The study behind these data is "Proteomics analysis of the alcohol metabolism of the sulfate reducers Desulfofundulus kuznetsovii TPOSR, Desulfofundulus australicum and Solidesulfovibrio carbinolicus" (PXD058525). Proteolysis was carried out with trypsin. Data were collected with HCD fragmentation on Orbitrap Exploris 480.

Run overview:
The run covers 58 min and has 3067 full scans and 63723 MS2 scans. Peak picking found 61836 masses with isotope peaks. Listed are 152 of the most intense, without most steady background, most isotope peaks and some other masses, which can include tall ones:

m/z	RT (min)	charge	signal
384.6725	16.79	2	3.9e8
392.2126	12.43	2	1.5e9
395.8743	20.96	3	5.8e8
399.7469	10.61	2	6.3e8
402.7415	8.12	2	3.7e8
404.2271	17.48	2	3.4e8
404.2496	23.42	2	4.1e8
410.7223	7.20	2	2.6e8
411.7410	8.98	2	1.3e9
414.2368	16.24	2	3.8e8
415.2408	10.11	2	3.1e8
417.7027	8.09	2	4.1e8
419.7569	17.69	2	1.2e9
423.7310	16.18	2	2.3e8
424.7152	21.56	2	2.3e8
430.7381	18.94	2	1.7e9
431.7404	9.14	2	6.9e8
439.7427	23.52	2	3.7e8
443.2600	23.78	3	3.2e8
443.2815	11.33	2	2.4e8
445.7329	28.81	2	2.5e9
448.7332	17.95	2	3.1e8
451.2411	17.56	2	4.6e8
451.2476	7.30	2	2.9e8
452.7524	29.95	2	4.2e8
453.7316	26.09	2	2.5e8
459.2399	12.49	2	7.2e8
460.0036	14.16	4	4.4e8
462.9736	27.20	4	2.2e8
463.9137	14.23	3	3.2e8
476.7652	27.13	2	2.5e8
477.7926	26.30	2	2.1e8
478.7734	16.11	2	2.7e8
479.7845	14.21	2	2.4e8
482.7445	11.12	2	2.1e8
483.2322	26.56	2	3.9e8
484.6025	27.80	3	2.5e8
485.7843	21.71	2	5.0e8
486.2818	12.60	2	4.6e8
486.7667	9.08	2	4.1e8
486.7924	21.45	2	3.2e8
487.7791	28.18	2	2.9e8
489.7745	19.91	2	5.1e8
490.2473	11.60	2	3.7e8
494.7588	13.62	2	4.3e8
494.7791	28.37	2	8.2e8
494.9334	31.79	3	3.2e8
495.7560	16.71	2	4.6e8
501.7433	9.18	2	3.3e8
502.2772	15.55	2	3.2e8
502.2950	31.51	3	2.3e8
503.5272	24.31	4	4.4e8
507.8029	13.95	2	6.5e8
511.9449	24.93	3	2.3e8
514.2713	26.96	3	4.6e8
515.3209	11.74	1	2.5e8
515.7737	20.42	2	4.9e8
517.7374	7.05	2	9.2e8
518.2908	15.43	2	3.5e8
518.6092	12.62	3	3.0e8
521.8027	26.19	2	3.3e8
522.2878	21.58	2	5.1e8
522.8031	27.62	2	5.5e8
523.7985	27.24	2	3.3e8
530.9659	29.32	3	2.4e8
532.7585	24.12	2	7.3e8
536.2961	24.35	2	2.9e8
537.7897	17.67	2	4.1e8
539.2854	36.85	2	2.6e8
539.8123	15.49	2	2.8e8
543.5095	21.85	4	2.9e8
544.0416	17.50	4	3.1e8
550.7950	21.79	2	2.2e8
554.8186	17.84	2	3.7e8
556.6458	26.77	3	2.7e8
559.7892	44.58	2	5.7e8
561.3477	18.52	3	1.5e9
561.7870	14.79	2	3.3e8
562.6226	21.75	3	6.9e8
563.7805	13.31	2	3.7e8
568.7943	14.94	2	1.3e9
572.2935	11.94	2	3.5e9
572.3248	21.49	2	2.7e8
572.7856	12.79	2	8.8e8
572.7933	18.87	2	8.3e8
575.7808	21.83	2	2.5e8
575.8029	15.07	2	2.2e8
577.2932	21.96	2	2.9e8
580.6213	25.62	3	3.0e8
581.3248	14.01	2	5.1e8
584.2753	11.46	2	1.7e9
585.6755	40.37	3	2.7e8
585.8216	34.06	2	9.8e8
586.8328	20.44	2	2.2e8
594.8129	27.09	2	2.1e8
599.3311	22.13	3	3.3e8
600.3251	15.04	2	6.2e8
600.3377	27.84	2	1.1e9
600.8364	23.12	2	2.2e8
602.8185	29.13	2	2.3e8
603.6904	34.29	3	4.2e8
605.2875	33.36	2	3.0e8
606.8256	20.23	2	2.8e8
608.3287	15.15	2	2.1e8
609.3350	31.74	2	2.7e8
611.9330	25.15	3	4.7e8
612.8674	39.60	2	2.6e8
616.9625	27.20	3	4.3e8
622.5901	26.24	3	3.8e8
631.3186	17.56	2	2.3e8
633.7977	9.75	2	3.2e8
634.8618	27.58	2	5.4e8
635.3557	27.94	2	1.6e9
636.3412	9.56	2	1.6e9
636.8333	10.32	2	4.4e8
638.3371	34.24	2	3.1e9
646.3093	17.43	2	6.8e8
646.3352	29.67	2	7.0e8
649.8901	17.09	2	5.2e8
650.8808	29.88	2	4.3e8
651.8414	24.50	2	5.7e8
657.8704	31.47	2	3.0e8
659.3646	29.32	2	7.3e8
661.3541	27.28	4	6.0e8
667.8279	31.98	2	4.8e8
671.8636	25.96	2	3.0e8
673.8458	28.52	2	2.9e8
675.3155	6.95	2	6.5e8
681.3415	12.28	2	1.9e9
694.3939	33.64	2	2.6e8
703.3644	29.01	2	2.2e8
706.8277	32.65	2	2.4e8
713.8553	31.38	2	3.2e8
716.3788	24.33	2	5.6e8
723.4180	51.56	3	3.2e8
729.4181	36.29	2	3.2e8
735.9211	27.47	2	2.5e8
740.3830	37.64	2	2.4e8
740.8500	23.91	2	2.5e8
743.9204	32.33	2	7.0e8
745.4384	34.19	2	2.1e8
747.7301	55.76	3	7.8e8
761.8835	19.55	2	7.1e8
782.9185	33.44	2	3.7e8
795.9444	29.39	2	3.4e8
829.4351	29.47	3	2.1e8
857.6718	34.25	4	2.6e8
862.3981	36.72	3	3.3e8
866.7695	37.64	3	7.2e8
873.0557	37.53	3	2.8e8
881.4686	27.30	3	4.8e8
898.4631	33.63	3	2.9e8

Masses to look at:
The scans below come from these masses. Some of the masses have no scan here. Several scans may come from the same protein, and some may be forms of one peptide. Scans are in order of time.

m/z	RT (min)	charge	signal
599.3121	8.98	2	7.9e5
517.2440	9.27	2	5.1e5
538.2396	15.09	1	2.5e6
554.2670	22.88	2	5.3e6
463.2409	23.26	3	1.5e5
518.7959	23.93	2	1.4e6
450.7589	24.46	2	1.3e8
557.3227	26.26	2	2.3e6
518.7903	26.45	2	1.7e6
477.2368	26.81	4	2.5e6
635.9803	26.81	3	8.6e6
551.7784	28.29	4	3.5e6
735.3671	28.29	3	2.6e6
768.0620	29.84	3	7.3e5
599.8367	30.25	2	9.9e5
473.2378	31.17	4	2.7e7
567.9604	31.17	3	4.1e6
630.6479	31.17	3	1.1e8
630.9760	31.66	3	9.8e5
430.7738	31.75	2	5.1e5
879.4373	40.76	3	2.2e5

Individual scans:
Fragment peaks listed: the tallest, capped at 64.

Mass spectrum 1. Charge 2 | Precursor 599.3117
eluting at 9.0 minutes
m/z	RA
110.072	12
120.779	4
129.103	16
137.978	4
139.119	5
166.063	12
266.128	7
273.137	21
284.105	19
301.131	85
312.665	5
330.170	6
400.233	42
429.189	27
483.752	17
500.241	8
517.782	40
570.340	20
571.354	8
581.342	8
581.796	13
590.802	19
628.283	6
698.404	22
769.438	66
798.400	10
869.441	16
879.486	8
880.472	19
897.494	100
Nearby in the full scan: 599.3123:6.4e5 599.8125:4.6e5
Sequences that fit:
1. YHQAQAVPAGR | 0.99
Peak annotations:
| m/z | ion |
|---|---|
| 110.072 | imm. H |
| 266.128 | internal HQ |
| 273.137 | a2 |
| 301.131 | b2 |
| 400.233 | y4 |
| 429.189 | b3 |
| 483.752 | b9²⁺ |
| 517.782 | y10²⁺ |
| 570.340 | y6 |
| 590.802 | p-NH3²⁺ |
| 628.283 | b5 |
| 698.404 | y7 |
| 769.438 | y8 |
| 798.400 | b7 |
| 880.472 | y9-NH3 |
| 897.494 | y9 |

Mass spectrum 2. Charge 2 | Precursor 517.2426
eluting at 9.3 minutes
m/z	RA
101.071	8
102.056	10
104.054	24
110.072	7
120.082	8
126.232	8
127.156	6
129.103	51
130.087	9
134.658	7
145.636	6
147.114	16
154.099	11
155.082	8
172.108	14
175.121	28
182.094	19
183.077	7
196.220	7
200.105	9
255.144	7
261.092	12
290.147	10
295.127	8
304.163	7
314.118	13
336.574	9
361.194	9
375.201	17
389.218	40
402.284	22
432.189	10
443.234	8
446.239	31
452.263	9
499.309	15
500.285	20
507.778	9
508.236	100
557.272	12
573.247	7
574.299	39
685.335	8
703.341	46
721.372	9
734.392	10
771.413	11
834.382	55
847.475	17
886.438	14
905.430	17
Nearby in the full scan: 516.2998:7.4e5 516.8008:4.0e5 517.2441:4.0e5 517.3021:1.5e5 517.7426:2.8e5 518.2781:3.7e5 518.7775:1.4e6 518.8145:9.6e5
Sequences that fit:
1. QAMEQAAER | 0.99
Peak annotations:
| m/z | ion |
|---|---|
| 101.071 | a1 |
| 102.056 | imm. E |
| 104.054 | imm. M |
| 172.108 | a2 |
| 175.121 | y1 |
| 182.094 | b2-H2O |
| 183.077 | b2-NH3 |
| 200.105 | b2 |
| 261.092 | internal ME |
| 304.163 | y2 |
| 314.118 | b3-NH3 |
| 375.201 | y3 |
| 446.239 | y4 |
| 508.236 | p-H2O²⁺ |
| 557.272 | y5-NH3 |
| 574.299 | y5 |
| 685.335 | y6-H2O |
| 703.341 | y6 |
| 834.382 | y7 |

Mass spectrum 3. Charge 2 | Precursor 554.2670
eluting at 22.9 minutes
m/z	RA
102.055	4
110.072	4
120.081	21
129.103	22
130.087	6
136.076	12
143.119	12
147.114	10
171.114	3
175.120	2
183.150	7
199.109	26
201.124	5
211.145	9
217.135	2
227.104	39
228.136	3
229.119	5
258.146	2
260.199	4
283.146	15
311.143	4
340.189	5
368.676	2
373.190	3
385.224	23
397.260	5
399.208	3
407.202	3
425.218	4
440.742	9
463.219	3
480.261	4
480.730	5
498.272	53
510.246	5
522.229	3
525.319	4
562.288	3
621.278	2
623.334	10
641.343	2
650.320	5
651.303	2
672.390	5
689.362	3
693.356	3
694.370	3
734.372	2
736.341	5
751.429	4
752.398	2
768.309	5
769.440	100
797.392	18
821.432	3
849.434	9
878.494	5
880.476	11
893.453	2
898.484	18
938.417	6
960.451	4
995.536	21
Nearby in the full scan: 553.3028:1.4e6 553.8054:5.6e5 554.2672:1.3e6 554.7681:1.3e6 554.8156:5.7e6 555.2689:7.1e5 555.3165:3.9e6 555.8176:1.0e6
Sequences that fit:
1. FYFKDMEK | 0.99
Peak annotations:
| m/z | ion |
|---|---|
| 102.055 | imm. E |
| 120.081 | imm. F |
| 129.103 | y1-H2O |
| 130.087 | y1-NH3 |
| 136.076 | imm. Y |
| 147.114 | y1 |
| 258.146 | y2-H2O |
| 283.146 | a2 |
| 311.143 | b2 |
| 407.202 | y3 |
| 480.730 | y7²⁺ |
| 522.229 | y4 |
| 650.320 | y5 |
| 797.392 | y6 |
| 960.451 | y7 |
Likely interfering peptide: IPEPFQHLK [z=2] - b2 211.145, y2 260.199, b3 340.189, y3 397.260, y4 525.319, y5 672.390, y6 769.440, b7 849.434, y7 898.484, y8 995.536

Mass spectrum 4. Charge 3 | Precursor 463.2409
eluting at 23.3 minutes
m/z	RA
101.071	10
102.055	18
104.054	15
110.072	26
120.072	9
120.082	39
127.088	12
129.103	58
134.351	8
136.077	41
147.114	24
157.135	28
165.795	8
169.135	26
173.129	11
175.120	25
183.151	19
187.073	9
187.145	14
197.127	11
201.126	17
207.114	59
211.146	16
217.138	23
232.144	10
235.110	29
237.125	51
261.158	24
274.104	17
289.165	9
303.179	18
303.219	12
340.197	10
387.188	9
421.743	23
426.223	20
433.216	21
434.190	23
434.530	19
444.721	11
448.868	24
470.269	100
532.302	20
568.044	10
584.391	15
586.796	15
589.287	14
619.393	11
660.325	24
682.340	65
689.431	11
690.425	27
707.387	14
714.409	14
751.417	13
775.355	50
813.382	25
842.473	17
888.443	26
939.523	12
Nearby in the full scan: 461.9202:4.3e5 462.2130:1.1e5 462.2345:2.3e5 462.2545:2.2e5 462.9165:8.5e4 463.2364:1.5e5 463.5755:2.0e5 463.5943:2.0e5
Sequences that fit:
1. LSGELLDAYHNR | 0.99
Peak annotations:
| m/z | ion |
|---|---|
| 102.055 | imm. E |
| 110.072 | imm. H |
| 136.077 | imm. Y |
| 173.129 | a2 |
| 175.120 | y1 |
| 201.126 | b2 |
| 274.104 | internal SGE |
| 289.165 | y2 |
| 387.188 | b4 |
| 426.223 | y3 |
| 444.721 | y7²⁺ |
| 589.287 | y4 |
| 660.325 | y5 |
| 775.355 | y6 |
| 888.443 | y7 |

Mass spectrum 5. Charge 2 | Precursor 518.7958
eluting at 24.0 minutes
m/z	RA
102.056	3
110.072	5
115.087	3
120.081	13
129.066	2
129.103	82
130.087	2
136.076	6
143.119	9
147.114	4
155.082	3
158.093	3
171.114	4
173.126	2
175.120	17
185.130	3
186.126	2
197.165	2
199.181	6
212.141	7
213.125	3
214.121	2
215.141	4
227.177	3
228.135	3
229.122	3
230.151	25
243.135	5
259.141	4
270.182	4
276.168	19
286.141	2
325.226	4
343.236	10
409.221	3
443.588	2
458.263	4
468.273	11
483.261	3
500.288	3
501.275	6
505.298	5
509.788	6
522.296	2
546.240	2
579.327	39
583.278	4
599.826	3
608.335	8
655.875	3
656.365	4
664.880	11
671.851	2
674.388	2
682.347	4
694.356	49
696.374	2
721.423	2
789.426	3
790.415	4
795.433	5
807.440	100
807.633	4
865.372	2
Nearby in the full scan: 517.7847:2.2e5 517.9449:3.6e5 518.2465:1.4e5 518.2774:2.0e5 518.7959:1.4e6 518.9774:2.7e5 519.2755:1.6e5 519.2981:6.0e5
Sequences that fit:
1. TKLDGLFSR | 0.99
Peak annotations:
| m/z | ion |
|---|---|
| 120.081 | imm. F |
| 143.119 | internal GL-CO |
| 158.093 | y1-NH3 |
| 171.114 | internal GL |
| 175.120 | y1 |
| 212.141 | b2-H2O |
| 213.125 | b2-NH3 |
| 229.122 | internal LD |
| 230.151 | b2 |
| 286.141 | internal LDG |
| 325.226 | b3-H2O |
| 343.236 | b3 |
| 409.221 | y3 |
| 458.263 | b4 |
| 468.273 | y8²⁺ |
| 509.788 | p-H2O²⁺ |
| 579.327 | y5 |
| 694.356 | y6 |
| 789.426 | y7-H2O |
| 790.415 | y7-NH3 |
| 807.440 | y7 |

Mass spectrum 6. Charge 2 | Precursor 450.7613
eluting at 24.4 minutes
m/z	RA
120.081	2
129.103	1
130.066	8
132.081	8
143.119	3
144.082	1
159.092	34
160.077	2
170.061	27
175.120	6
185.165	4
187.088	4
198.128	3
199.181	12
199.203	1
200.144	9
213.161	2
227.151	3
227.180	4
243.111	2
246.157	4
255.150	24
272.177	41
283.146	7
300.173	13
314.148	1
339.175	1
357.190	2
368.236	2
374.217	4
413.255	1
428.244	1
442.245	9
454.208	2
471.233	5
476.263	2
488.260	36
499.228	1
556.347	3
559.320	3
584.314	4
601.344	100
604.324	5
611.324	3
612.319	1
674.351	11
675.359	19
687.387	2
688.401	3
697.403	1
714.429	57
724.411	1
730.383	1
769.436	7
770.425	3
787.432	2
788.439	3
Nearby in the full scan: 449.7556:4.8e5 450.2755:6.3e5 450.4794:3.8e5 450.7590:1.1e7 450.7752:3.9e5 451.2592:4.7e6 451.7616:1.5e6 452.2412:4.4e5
Sequences that fit:
1. WLINQAR | 0.99
Peak annotations:
| m/z | ion |
|---|---|
| 159.092 | imm. W |
| 175.120 | y1 |
| 243.111 | internal NQ |
| 246.157 | y2 |
| 272.177 | a2 |
| 300.173 | b2 |
| 314.148 | internal NQA |
| 357.190 | y3-NH3 |
| 374.217 | y3 |
| 413.255 | b3 |
| 442.245 | p-NH3²⁺ |
| 471.233 | y4-NH3 |
| 488.260 | y4 |
| 584.314 | y5-NH3 |
| 601.344 | y5 |
| 697.403 | y6-NH3 |
| 714.429 | y6 |

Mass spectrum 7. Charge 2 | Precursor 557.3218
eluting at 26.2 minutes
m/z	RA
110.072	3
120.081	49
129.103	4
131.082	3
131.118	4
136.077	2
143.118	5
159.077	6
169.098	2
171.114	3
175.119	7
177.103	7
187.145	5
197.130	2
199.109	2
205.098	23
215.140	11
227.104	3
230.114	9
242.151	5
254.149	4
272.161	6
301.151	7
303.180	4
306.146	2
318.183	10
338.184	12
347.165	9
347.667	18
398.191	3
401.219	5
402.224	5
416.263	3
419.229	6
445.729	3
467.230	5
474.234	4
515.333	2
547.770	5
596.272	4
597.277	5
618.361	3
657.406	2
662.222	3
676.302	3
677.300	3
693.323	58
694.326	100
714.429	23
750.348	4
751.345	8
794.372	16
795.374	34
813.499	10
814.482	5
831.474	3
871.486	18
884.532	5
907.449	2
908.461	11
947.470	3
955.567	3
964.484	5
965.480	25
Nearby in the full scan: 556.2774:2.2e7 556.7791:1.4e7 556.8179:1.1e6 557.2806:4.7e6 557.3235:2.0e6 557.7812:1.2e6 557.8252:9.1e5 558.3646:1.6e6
Sequences that fit:
1. SAAAVGQLLGAR | 0.90
Peak annotations:
| m/z | ion |
|---|---|
| 131.082 | a2 |
| 159.077 | b2 |
| 175.119 | y1 |
| 230.114 | b3 |
| 301.151 | b4 |
| 303.180 | y3 |
| 416.263 | y4 |
| 657.406 | y6 |
| 714.429 | y7 |
| 813.499 | y8 |
| 884.532 | y9 |
| 955.567 | y10 |
Likely interfering peptide: FGLTPEEYR [z=2] - b2 205.098, b3 318.183, y2 338.184, b4 419.229, y3 467.230, y4 596.272, y5 693.323, y6 794.372, y8 964.484

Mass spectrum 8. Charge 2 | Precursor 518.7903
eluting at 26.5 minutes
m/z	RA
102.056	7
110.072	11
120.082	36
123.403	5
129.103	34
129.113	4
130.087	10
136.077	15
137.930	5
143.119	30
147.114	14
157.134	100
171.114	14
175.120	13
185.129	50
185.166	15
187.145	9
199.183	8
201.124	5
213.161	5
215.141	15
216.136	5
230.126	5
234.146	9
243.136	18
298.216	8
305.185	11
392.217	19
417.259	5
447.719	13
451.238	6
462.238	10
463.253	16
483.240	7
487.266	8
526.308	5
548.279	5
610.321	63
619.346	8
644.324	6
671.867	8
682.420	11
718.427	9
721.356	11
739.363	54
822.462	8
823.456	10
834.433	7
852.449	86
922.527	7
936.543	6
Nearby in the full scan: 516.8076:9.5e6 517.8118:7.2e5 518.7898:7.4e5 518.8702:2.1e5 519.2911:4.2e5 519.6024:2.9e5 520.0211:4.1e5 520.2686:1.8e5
Sequences that fit:
1. AILEFASASK | 0.99
Peak annotations:
| m/z | ion |
|---|---|
| 102.056 | imm. E |
| 120.082 | imm. F |
| 129.103 | y1-H2O |
| 130.087 | y1-NH3 |
| 147.114 | y1 |
| 157.134 | a2 |
| 185.129 | b2 |
| 215.141 | internal LE-CO |
| 216.136 | y2-H2O |
| 234.146 | y2 |
| 243.136 | internal LE |
| 298.216 | b3 |
| 305.185 | y3 |
| 392.217 | y4 |
| 463.253 | y5 |
| 610.321 | y6 |
| 721.356 | y7-H2O |
| 739.363 | y7 |
| 834.433 | y8-H2O |
| 852.449 | y8 |

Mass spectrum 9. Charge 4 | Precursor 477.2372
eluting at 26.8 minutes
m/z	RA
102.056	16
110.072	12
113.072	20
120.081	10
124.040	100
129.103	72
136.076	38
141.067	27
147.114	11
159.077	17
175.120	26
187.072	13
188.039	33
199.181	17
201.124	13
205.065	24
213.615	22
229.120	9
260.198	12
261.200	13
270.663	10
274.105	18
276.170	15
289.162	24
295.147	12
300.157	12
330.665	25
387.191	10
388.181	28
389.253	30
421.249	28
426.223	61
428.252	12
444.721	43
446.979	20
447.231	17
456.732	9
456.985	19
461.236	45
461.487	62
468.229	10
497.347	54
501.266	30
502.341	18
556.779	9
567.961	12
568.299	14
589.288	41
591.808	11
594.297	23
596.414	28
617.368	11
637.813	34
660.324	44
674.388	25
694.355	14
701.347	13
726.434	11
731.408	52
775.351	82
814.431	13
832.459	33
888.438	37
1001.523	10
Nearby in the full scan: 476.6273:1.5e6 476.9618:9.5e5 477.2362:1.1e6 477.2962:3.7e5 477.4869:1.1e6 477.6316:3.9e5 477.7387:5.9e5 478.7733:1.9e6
Relative to scan 4, the neutral mass is about 518.22 Da heavier. Recurring here: that scan's y1, y2, y3, y4, y5, y6, y7 and y7²⁺.
Sequences that fit:
1. GM(ox)ADKLSGELLDAYHNR | 0.99
Peak annotations:
| m/z | ion |
|---|---|
| 102.056 | imm. E |
| 110.072 | imm. H |
| 136.076 | imm. Y |
| 141.067 | b2-CH4SO |
| 175.120 | y1 |
| 205.065 | b2 |
| 213.615 | y3²⁺ |
| 274.105 | internal SGE |
| 289.162 | y2 |
| 295.147 | y4²⁺ |
| 300.157 | internal GEL |
| 330.665 | y5²⁺ |
| 387.191 | internal LSGE |
| 388.181 | y6²⁺ |
| 426.223 | y3 |
| 428.252 | internal ADKL |
| 444.721 | y7²⁺ |
| 461.236 | p-CH4SO⁴⁺ |
| 461.487 | p-CH4SO⁴⁺ isotope |
| 501.266 | y8²⁺ |
| 556.779 | y9-H2O²⁺ |
| 567.961 | y15³⁺ |
| 568.299 | y15³⁺ isotope |
| 589.288 | y4 |
| 594.297 | y10²⁺ |
| 637.813 | y11²⁺ |
| 660.324 | y5 |
| 694.355 | y12²⁺ |
| 775.351 | y6 |
| 888.438 | y7 |
| 1001.523 | y8 |
Likely interfering peptide: KVLGVVTGGDLLTR [z=3] - y2 276.170, y3 389.253, b5 497.347, y4 502.341, b6 596.414, y5 617.368, y6 674.388, y7 731.408, y8 832.459

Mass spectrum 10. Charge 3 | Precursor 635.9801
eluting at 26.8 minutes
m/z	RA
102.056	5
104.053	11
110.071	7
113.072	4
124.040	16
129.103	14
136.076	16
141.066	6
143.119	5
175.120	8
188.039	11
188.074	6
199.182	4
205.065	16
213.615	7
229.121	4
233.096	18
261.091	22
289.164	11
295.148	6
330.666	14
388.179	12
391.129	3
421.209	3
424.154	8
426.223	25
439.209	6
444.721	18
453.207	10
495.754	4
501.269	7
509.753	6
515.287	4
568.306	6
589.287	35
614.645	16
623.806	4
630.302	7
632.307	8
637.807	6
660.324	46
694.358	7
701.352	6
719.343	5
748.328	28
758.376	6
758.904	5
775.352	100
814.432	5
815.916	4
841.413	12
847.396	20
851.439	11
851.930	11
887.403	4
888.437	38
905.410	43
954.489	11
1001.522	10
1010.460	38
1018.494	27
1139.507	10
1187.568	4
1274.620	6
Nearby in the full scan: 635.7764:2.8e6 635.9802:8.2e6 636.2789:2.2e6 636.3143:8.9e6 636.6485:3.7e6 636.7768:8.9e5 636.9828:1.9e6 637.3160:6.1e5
The same neutral mass as scan 9, in a different charge state and at about the same time. The peaks in common include that scan's y6, y6²⁺, y7, y7²⁺, y8, y8²⁺, y11²⁺ and y12²⁺.
Sequences that fit:
1. GM(ox)ADKLSGELLDAYHNR | 0.99
Peak annotations:
| m/z | ion |
|---|---|
| 102.056 | imm. E |
| 104.053 | imm. M |
| 110.071 | imm. H |
| 136.076 | imm. Y |
| 141.066 | b2-CH4SO |
| 175.120 | y1 |
| 205.065 | b2 |
| 213.615 | y3²⁺ |
| 229.121 | internal LD |
| 289.164 | y2 |
| 295.148 | y4²⁺ |
| 330.666 | y5²⁺ |
| 388.179 | y6²⁺ |
| 391.129 | b4 |
| 426.223 | y3 |
| 444.721 | y7²⁺ |
| 453.207 | b9²⁺ |
| 501.269 | y8²⁺ |
| 509.753 | b10²⁺ |
| 589.287 | y4 |
| 614.645 | p-CH4SO³⁺ |
| 623.806 | b12²⁺ |
| 630.302 | p-NH3³⁺ |
| 632.307 | b6 |
| 637.807 | y11²⁺ |
| 660.324 | y5 |
| 694.358 | y12²⁺ |
| 719.343 | b7 |
| 775.352 | y6 |
| 815.916 | y14²⁺ |
| 841.413 | b9-CH4SO |
| 851.439 | y15²⁺ |
| 887.403 | b9-H2O |
| 888.437 | y7 |
| 905.410 | b9 |
| 954.489 | b10-CH4SO |
| 1001.522 | y8 |
| 1018.494 | b10 |
| 1274.620 | y11 |

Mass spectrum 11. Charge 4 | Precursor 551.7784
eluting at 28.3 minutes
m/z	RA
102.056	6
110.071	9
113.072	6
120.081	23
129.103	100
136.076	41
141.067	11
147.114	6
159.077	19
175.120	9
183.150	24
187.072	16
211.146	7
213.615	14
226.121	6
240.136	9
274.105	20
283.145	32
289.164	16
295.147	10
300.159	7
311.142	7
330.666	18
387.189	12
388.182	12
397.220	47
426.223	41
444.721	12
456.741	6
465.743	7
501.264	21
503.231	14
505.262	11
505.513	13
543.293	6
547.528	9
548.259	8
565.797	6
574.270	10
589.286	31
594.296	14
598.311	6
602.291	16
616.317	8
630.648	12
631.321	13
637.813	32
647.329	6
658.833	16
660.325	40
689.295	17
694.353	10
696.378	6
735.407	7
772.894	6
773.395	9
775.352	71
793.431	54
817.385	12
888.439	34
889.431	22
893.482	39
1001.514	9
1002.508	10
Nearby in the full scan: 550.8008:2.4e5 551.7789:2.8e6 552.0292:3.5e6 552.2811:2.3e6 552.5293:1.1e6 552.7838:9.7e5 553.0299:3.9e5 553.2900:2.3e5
Against scan 4, this peptide measures about 816.38 Da heavier. Shared peaks include scan 4's y1, y2, y3, y4, y5, y6, y7 and y7²⁺.
Sequences that fit:
1. GEKGMADKLSGELLDAYHNR | 0.99
Peak annotations:
| m/z | ion |
|---|---|
| 102.056 | imm. E |
| 110.071 | imm. H |
| 136.076 | imm. Y |
| 159.077 | a2 |
| 175.120 | y1 |
| 187.072 | b2 |
| 213.615 | y3²⁺ |
| 274.105 | internal SGE |
| 289.164 | y2 |
| 295.147 | y4²⁺ |
| 300.159 | internal GEL |
| 330.666 | y5²⁺ |
| 387.189 | internal LSGE |
| 388.182 | y6²⁺ |
| 426.223 | y3 |
| 444.721 | y7²⁺ |
| 456.741 | b9-H2O²⁺ |
| 465.743 | b9²⁺ |
| 501.264 | y8²⁺ |
| 503.231 | b5 |
| 505.262 | y18⁴⁺ |
| 505.513 | y18⁴⁺ isotope |
| 574.270 | b6 |
| 589.286 | y4 |
| 594.296 | y10²⁺ |
| 602.291 | b12²⁺ |
| 630.648 | y17³⁺ |
| 637.813 | y11²⁺ |
| 658.833 | b13²⁺ |
| 660.325 | y5 |
| 689.295 | b7 |
| 694.353 | y12²⁺ |
| 772.894 | b15²⁺ |
| 773.395 | b15²⁺ isotope |
| 775.352 | y6 |
| 817.385 | b8 |
| 888.439 | y7 |
| 1001.514 | y8 |

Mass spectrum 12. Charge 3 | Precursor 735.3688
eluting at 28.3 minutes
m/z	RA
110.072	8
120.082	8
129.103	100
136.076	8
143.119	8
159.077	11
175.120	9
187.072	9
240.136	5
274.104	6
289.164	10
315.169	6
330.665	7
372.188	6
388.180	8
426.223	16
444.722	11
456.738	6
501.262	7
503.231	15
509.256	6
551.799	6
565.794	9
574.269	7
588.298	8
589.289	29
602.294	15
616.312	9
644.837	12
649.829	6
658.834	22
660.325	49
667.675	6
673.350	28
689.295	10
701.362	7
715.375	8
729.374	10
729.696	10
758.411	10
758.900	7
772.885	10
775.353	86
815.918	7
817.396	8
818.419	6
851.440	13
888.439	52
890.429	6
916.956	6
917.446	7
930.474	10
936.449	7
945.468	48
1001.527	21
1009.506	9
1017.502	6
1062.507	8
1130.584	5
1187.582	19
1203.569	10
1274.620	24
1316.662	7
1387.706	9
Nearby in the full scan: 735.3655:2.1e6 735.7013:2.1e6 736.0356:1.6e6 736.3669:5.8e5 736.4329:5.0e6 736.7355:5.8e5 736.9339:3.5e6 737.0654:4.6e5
Same neutral mass as scan 11, at another charge and at about the same time. The peaks in common include that scan's y5, y5²⁺, y6, y6²⁺, y7, y7²⁺, y8 and y8²⁺.
Sequences that fit:
1. GEKGMADKLSGELLDAYHNR | 0.99
Peak annotations:
| m/z | ion |
|---|---|
| 110.072 | imm. H |
| 136.076 | imm. Y |
| 159.077 | a2 |
| 175.120 | y1 |
| 187.072 | b2 |
| 274.104 | internal SGE |
| 289.164 | y2 |
| 315.169 | b3 |
| 330.665 | y5²⁺ |
| 372.188 | b4 |
| 388.180 | y6²⁺ |
| 426.223 | y3 |
| 444.722 | y7²⁺ |
| 456.738 | b9-H2O²⁺ |
| 501.262 | y8²⁺ |
| 503.231 | b5 |
| 509.256 | b10²⁺ |
| 574.269 | b6 |
| 589.289 | y4 |
| 602.294 | b12²⁺ |
| 649.829 | b13-H2O²⁺ |
| 658.834 | b13²⁺ |
| 660.325 | y5 |
| 673.350 | y18³⁺ |
| 689.295 | b7 |
| 715.375 | b14²⁺ |
| 729.374 | p-H2O³⁺ |
| 729.696 | p-NH3³⁺ |
| 758.411 | y13²⁺ |
| 772.885 | b15²⁺ |
| 775.353 | y6 |
| 815.918 | y14²⁺ |
| 817.396 | b8 |
| 851.440 | y15²⁺ |
| 888.439 | y7 |
| 916.956 | y16²⁺ |
| 930.474 | b9 |
| 945.468 | y17²⁺ |
| 1001.527 | y8 |
| 1009.506 | y18²⁺ |
| 1017.502 | b10 |
| 1187.582 | y10 |
| 1203.569 | b12 |
| 1274.620 | y11 |
| 1316.662 | b13 |
| 1387.706 | y12 |

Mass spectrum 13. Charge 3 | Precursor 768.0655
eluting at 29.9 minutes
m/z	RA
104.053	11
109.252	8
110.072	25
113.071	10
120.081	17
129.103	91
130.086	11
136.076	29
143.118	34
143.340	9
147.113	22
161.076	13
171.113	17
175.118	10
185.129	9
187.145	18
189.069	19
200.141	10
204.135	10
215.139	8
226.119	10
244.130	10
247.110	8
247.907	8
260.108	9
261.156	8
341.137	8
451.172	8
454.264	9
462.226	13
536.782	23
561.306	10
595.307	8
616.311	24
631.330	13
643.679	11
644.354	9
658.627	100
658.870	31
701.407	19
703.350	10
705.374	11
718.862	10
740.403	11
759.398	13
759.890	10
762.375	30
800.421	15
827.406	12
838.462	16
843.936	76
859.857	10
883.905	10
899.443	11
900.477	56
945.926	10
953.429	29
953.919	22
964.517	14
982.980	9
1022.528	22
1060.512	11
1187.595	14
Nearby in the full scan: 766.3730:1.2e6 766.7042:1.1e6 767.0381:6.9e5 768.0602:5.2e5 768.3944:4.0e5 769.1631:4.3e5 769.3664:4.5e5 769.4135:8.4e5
Sequences that fit:
1. GMADKLSGELLDAYHNRGGAVK | 0.99
Peak annotations:
| m/z | ion |
|---|---|
| 104.053 | imm. M |
| 110.072 | imm. H |
| 129.103 | y1-H2O |
| 130.086 | y1-NH3 |
| 136.076 | imm. Y |
| 147.113 | y1 |
| 161.076 | a2 |
| 189.069 | b2 |
| 260.108 | b3 |
| 536.782 | y10²⁺ |
| 616.311 | b6 |
| 701.407 | y7 |
| 703.350 | b7 |
| 705.374 | y20³⁺ |
| 762.375 | p-NH3³⁺ |
| 800.421 | y15²⁺ |
| 838.462 | y8 |
| 843.936 | y16²⁺ |
| 900.477 | y17²⁺ |
| 964.517 | y18²⁺ |
| 1187.595 | y11 |

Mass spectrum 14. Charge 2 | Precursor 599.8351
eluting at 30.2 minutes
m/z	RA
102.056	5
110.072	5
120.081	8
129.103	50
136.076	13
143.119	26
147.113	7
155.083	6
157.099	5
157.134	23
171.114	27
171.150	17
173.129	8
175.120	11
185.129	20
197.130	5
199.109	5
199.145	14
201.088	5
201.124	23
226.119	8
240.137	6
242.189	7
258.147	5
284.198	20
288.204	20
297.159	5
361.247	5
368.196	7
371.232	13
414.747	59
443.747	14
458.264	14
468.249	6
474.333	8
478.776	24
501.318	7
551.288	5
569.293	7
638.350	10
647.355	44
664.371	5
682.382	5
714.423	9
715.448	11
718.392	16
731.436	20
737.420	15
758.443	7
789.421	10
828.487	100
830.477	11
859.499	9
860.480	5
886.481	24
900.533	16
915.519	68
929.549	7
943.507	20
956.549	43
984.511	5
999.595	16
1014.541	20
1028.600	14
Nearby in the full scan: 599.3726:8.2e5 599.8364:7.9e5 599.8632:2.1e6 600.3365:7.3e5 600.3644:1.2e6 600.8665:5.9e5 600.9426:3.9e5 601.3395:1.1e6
Sequences that fit:
1. ALAGPAAPFDIR | 0.99
Peak annotations:
| m/z | ion |
|---|---|
| 120.081 | imm. F |
| 157.134 | a2 |
| 175.120 | y1 |
| 185.129 | b2 |
| 226.119 | internal AGP |
| 240.137 | internal PAA |
| 288.204 | y2 |
| 297.159 | internal AGPA |
| 443.747 | y8²⁺ |
| 647.355 | y5 |
| 718.392 | y6 |
| 886.481 | y8 |
| 943.507 | y9 |
| 1014.541 | y10 |

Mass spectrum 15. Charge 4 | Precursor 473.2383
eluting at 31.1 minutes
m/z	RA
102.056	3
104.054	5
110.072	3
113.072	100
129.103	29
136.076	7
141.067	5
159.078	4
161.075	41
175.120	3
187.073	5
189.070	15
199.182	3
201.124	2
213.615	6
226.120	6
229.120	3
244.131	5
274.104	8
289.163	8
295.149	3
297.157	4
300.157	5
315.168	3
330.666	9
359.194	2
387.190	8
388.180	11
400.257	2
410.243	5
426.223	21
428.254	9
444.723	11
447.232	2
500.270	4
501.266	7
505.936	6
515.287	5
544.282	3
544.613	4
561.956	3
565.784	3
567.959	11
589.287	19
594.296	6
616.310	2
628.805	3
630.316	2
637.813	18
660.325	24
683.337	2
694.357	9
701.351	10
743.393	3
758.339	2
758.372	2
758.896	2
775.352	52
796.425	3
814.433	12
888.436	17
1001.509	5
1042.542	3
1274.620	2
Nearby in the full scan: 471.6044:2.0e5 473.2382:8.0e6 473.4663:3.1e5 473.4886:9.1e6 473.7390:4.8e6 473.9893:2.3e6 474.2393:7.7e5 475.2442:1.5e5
Relative to scan 10, the neutral mass is about 15.99 Da lighter. The peaks in common include scan 10's y6, y6²⁺, y7, y7²⁺, y8²⁺, y11, y11²⁺ and y12²⁺. Shifted by that mass: scan 10's b2 to 189.070, b6 to 616.310.
Sequences that fit:
1. GMADKLSGELLDAYHNR | 0.99
Peak annotations:
| m/z | ion |
|---|---|
| 102.056 | imm. E |
| 104.054 | imm. M |
| 110.072 | imm. H |
| 136.076 | imm. Y |
| 159.078 | internal AD-CO |
| 161.075 | a2 |
| 175.120 | y1 |
| 187.073 | internal AD |
| 189.070 | b2 |
| 201.124 | internal LS |
| 213.615 | y3²⁺ |
| 229.120 | internal LD |
| 244.131 | internal DK |
| 274.104 | internal SGE |
| 289.163 | y2 |
| 295.149 | y4²⁺ |
| 300.157 | internal GEL |
| 315.168 | internal ADK |
| 330.666 | y5²⁺ |
| 387.190 | internal LSGE |
| 388.180 | y6²⁺ |
| 426.223 | y3 |
| 428.254 | internal ADKL |
| 444.723 | y7²⁺ |
| 501.266 | y8²⁺ |
| 505.936 | y13³⁺ |
| 544.282 | y14³⁺ |
| 544.613 | y14³⁺ isotope |
| 565.784 | y9²⁺ |
| 567.959 | y15³⁺ |
| 589.287 | y4 |
| 594.296 | y10²⁺ |
| 616.310 | b6 |
| 628.805 | y11-H2O²⁺ |
| 637.813 | y11²⁺ |
| 660.325 | y5 |
| 694.357 | y12²⁺ |
| 775.352 | y6 |
| 888.436 | y7 |
| 1274.620 | y11 |

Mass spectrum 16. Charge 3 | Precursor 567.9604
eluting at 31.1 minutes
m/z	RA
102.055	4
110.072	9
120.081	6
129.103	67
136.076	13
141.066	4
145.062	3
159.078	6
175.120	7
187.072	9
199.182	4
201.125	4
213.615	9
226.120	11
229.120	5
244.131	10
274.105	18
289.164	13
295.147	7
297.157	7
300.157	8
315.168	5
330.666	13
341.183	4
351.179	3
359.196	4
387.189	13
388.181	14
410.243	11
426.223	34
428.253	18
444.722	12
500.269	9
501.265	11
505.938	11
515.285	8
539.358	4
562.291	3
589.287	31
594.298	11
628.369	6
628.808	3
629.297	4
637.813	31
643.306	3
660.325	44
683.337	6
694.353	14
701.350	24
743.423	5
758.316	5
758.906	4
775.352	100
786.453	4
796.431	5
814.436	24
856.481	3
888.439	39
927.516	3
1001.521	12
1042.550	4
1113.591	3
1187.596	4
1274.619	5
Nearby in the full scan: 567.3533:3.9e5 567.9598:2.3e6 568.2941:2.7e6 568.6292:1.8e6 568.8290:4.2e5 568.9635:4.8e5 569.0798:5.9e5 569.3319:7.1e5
Relative to scan 15, this peptide measures about 188.06 Da lighter. The two peak together, so the shorter may have broken off the longer in the ion source. Shared peaks include scan 15's y7, y7²⁺, y8²⁺, y10²⁺, y11, y11²⁺, y12²⁺ and y13³⁺. Moved by the same mass: scan 15's b6 to 428.253 (b4 here).
Sequences that fit:
1. ADKLSGELLDAYHNR | 0.99
Peak annotations:
| m/z | ion |
|---|---|
| 102.055 | imm. E |
| 110.072 | imm. H |
| 136.076 | imm. Y |
| 145.062 | internal SG |
| 159.078 | a2 |
| 175.120 | y1 |
| 187.072 | b2 |
| 201.125 | internal LS |
| 213.615 | y3²⁺ |
| 229.120 | internal LD |
| 244.131 | internal DK |
| 274.105 | internal SGE |
| 289.164 | y2 |
| 295.147 | y4²⁺ |
| 297.157 | b3-H2O |
| 300.157 | internal GEL |
| 315.168 | b3 |
| 330.666 | y5²⁺ |
| 351.179 | b7²⁺ |
| 387.189 | internal LSGE |
| 388.181 | y6²⁺ |
| 410.243 | b4-H2O |
| 426.223 | y3 |
| 428.253 | b4 |
| 444.722 | y7²⁺ |
| 501.265 | y8²⁺ |
| 505.938 | y13³⁺ |
| 515.285 | b5 |
| 589.287 | y4 |
| 594.298 | y10²⁺ |
| 628.808 | y11-H2O²⁺ |
| 629.297 | y11-NH3²⁺ |
| 637.813 | y11²⁺ |
| 660.325 | y5 |
| 683.337 | b7-H2O |
| 694.353 | y12²⁺ |
| 701.350 | b7 |
| 775.352 | y6 |
| 796.431 | b8-H2O |
| 814.436 | b8 |
| 888.439 | y7 |
| 927.516 | b9 |
| 1001.521 | y8 |
| 1042.550 | b10 |
| 1113.591 | b11 |
| 1187.596 | y10 |
| 1274.619 | y11 |

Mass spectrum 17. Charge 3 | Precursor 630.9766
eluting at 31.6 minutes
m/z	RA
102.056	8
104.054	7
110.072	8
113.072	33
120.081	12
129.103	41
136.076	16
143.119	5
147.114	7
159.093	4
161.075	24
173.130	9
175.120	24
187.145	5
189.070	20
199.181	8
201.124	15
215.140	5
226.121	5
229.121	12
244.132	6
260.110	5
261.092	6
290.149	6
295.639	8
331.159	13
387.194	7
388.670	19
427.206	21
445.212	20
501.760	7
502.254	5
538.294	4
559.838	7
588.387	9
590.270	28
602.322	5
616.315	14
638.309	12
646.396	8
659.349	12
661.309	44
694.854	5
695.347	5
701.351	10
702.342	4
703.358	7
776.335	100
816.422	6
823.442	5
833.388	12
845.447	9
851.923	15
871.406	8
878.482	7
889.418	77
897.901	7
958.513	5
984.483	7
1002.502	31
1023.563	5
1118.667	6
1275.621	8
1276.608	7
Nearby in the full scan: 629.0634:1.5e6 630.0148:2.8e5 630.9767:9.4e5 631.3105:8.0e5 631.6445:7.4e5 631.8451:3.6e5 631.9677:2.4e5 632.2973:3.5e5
Against scan 15, this peptide measures about 0.98 Da heavier. Shared peaks include that scan's b2, b6 and y1. Shifted by that mass, divided by the ion's charge: that scan's y2 to 290.149, y3 to 427.206, y4 to 590.270, y4²⁺ to 295.639, y5 to 661.309.
Sequences that fit:
1. GMADKLSGELLDAYHN(deam)R | 0.99
Peak annotations:
| m/z | ion |
|---|---|
| 102.056 | imm. E |
| 104.054 | imm. M |
| 110.072 | imm. H |
| 136.076 | imm. Y |
| 161.075 | a2 |
| 173.130 | internal LS-CO |
| 175.120 | y1 |
| 189.070 | b2 |
| 201.124 | internal LS |
| 229.121 | internal LD |
| 244.132 | internal DK |
| 260.110 | b3 |
| 290.149 | y2 |
| 295.639 | y4²⁺ |
| 331.159 | y5²⁺ |
| 388.670 | y6²⁺ |
| 427.206 | y3 |
| 445.212 | b9²⁺ |
| 501.760 | y8²⁺ |
| 590.270 | y4 |
| 616.315 | b6 |
| 638.309 | y11²⁺ |
| 661.309 | y5 |
| 694.854 | y12²⁺ |
| 703.358 | b7 |
| 776.335 | y6 |
| 816.422 | y14²⁺ |
| 851.923 | y15²⁺ |
| 871.406 | b9-H2O |
| 889.418 | b9 |
| 984.483 | b10-H2O |
| 1002.502 | b10 |
| 1275.621 | y11 |

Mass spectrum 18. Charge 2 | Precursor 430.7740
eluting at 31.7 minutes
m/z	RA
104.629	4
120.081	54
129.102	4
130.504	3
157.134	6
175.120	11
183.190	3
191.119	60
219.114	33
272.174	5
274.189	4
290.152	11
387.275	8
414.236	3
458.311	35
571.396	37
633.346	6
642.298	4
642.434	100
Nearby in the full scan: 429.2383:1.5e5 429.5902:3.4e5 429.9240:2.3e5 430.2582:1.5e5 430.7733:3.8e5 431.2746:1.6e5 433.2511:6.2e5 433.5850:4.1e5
Sequences that fit:
1. AFALALVR | 0.99
Peak annotations:
| m/z | ion |
|---|---|
| 120.081 | imm. F |
| 175.120 | y1 |
| 191.119 | a2 |
| 219.114 | b2 |
| 274.189 | y2 |
| 290.152 | b3 |
| 387.275 | y3 |
| 458.311 | y4 |
| 571.396 | y5 |
| 642.434 | y6 |

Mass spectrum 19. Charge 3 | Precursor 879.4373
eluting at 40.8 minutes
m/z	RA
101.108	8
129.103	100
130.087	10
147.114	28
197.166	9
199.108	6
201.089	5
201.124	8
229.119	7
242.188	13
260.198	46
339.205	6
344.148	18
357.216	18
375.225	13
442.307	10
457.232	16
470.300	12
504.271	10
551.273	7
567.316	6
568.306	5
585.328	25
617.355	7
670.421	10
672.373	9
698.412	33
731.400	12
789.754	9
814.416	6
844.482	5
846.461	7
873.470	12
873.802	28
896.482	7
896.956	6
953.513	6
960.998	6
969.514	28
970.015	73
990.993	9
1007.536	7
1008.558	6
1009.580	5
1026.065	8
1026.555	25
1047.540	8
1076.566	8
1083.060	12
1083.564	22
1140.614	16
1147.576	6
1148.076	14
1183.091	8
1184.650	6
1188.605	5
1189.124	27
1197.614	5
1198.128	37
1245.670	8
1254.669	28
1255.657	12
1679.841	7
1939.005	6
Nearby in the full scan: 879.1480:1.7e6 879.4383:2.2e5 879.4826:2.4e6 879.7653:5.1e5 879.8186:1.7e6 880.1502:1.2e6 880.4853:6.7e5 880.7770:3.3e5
Sequences that fit:
1. EAAAEALATLWREDNWHPDLTAR | 0.90
Peak annotations:
| m/z | ion |
|---|---|
| 201.089 | b2 |
| 672.373 | y6 |
| 990.993 | y16²⁺ |
| 1047.540 | y17²⁺ |
| 1083.060 | y18²⁺ |
| 1083.564 | y18²⁺ isotope |
| 1147.576 | y19²⁺ |
| 1148.076 | y19²⁺ isotope |
| 1183.091 | y20²⁺ |

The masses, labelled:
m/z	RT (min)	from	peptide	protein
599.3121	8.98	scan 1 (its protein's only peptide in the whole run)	YHQAQAVPAGR	GTP cyclohydrolase 1 type 2 homolog (A0A4P6HJ34) (rests on one peptide)
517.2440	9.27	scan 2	QAMEQAAER	Glycosyl transferase family 2 (A0A4P6HHE7)
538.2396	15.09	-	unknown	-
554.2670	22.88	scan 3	FYFKDMEK	Dissimilatory sulfite reductase D (DsrD) (A0A1M6DA61)
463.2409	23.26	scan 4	LSGELLDAYHNR	rpsG
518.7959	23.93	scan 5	TKLDGLFSR	Glycosyl transferase family 2 (A0A4P6HHE7)
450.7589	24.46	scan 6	WLINQAR	rpsG
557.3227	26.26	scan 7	SAAAVGQLLGAR	Glycosyl transferase family 2 (A0A4P6HHE7)
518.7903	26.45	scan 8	AILEFASASK	Dissimilatory sulfite reductase D (DsrD) (A0A1M6DA61)
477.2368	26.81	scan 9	GM(ox)ADKLSGELLDAYHNR	rpsG
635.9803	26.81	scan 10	GM(ox)ADKLSGELLDAYHNR	rpsG
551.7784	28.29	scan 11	GEKGMADKLSGELLDAYHNR	rpsG
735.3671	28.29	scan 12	GEKGMADKLSGELLDAYHNR	rpsG
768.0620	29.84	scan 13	GMADKLSGELLDAYHNRGGAVK	rpsG
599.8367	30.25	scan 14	ALAGPAAPFDIR	Glycosyl transferase family 2 (A0A4P6HHE7)
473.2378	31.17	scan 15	GMADKLSGELLDAYHNR	rpsG
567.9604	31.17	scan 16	ADKLSGELLDAYHNR	rpsG
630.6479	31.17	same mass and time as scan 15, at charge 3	GMADKLSGELLDAYHNR	rpsG
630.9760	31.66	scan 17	GMADKLSGELLDAYHN(deam)R	rpsG
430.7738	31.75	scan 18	AFALALVR	Glycosyl transferase family 2 (A0A4P6HHE7)
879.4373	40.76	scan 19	EAAAEALATLWREDNWHPDLTAR	Glycosyl transferase family 2 (A0A4P6HHE7)

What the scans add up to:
- Scans 2, 5, 7, 14, 18 and 19: 6 peptides of Glycosyl transferase family 2 (C3Y92_01085, A0A4P6HHE7, Solidesulfovibrio carbinolicus). These scans cover residues 139-146, 217-239, 442-453 and 496-525 of its 547 residues.
- Scans 3 and 8: 2 peptides of Dissimilatory sulfite reductase D (DsrD) (SAMN02745219_00874, A0A1M6DA61, Desulfofundulus thermosubterraneus). These scans cover residues 7-16 and 20-27 of its 78 residues.
- Scans 4, 6, 9, 10, 11, 12, 13, 15, 16 and 17: 6 peptides of Small ribosomal subunit protein uS7 (rpsG, A0A4P6HMJ3, Solidesulfovibrio carbinolicus). These scans cover residues 103-109 and 112-136 of its 156 residues.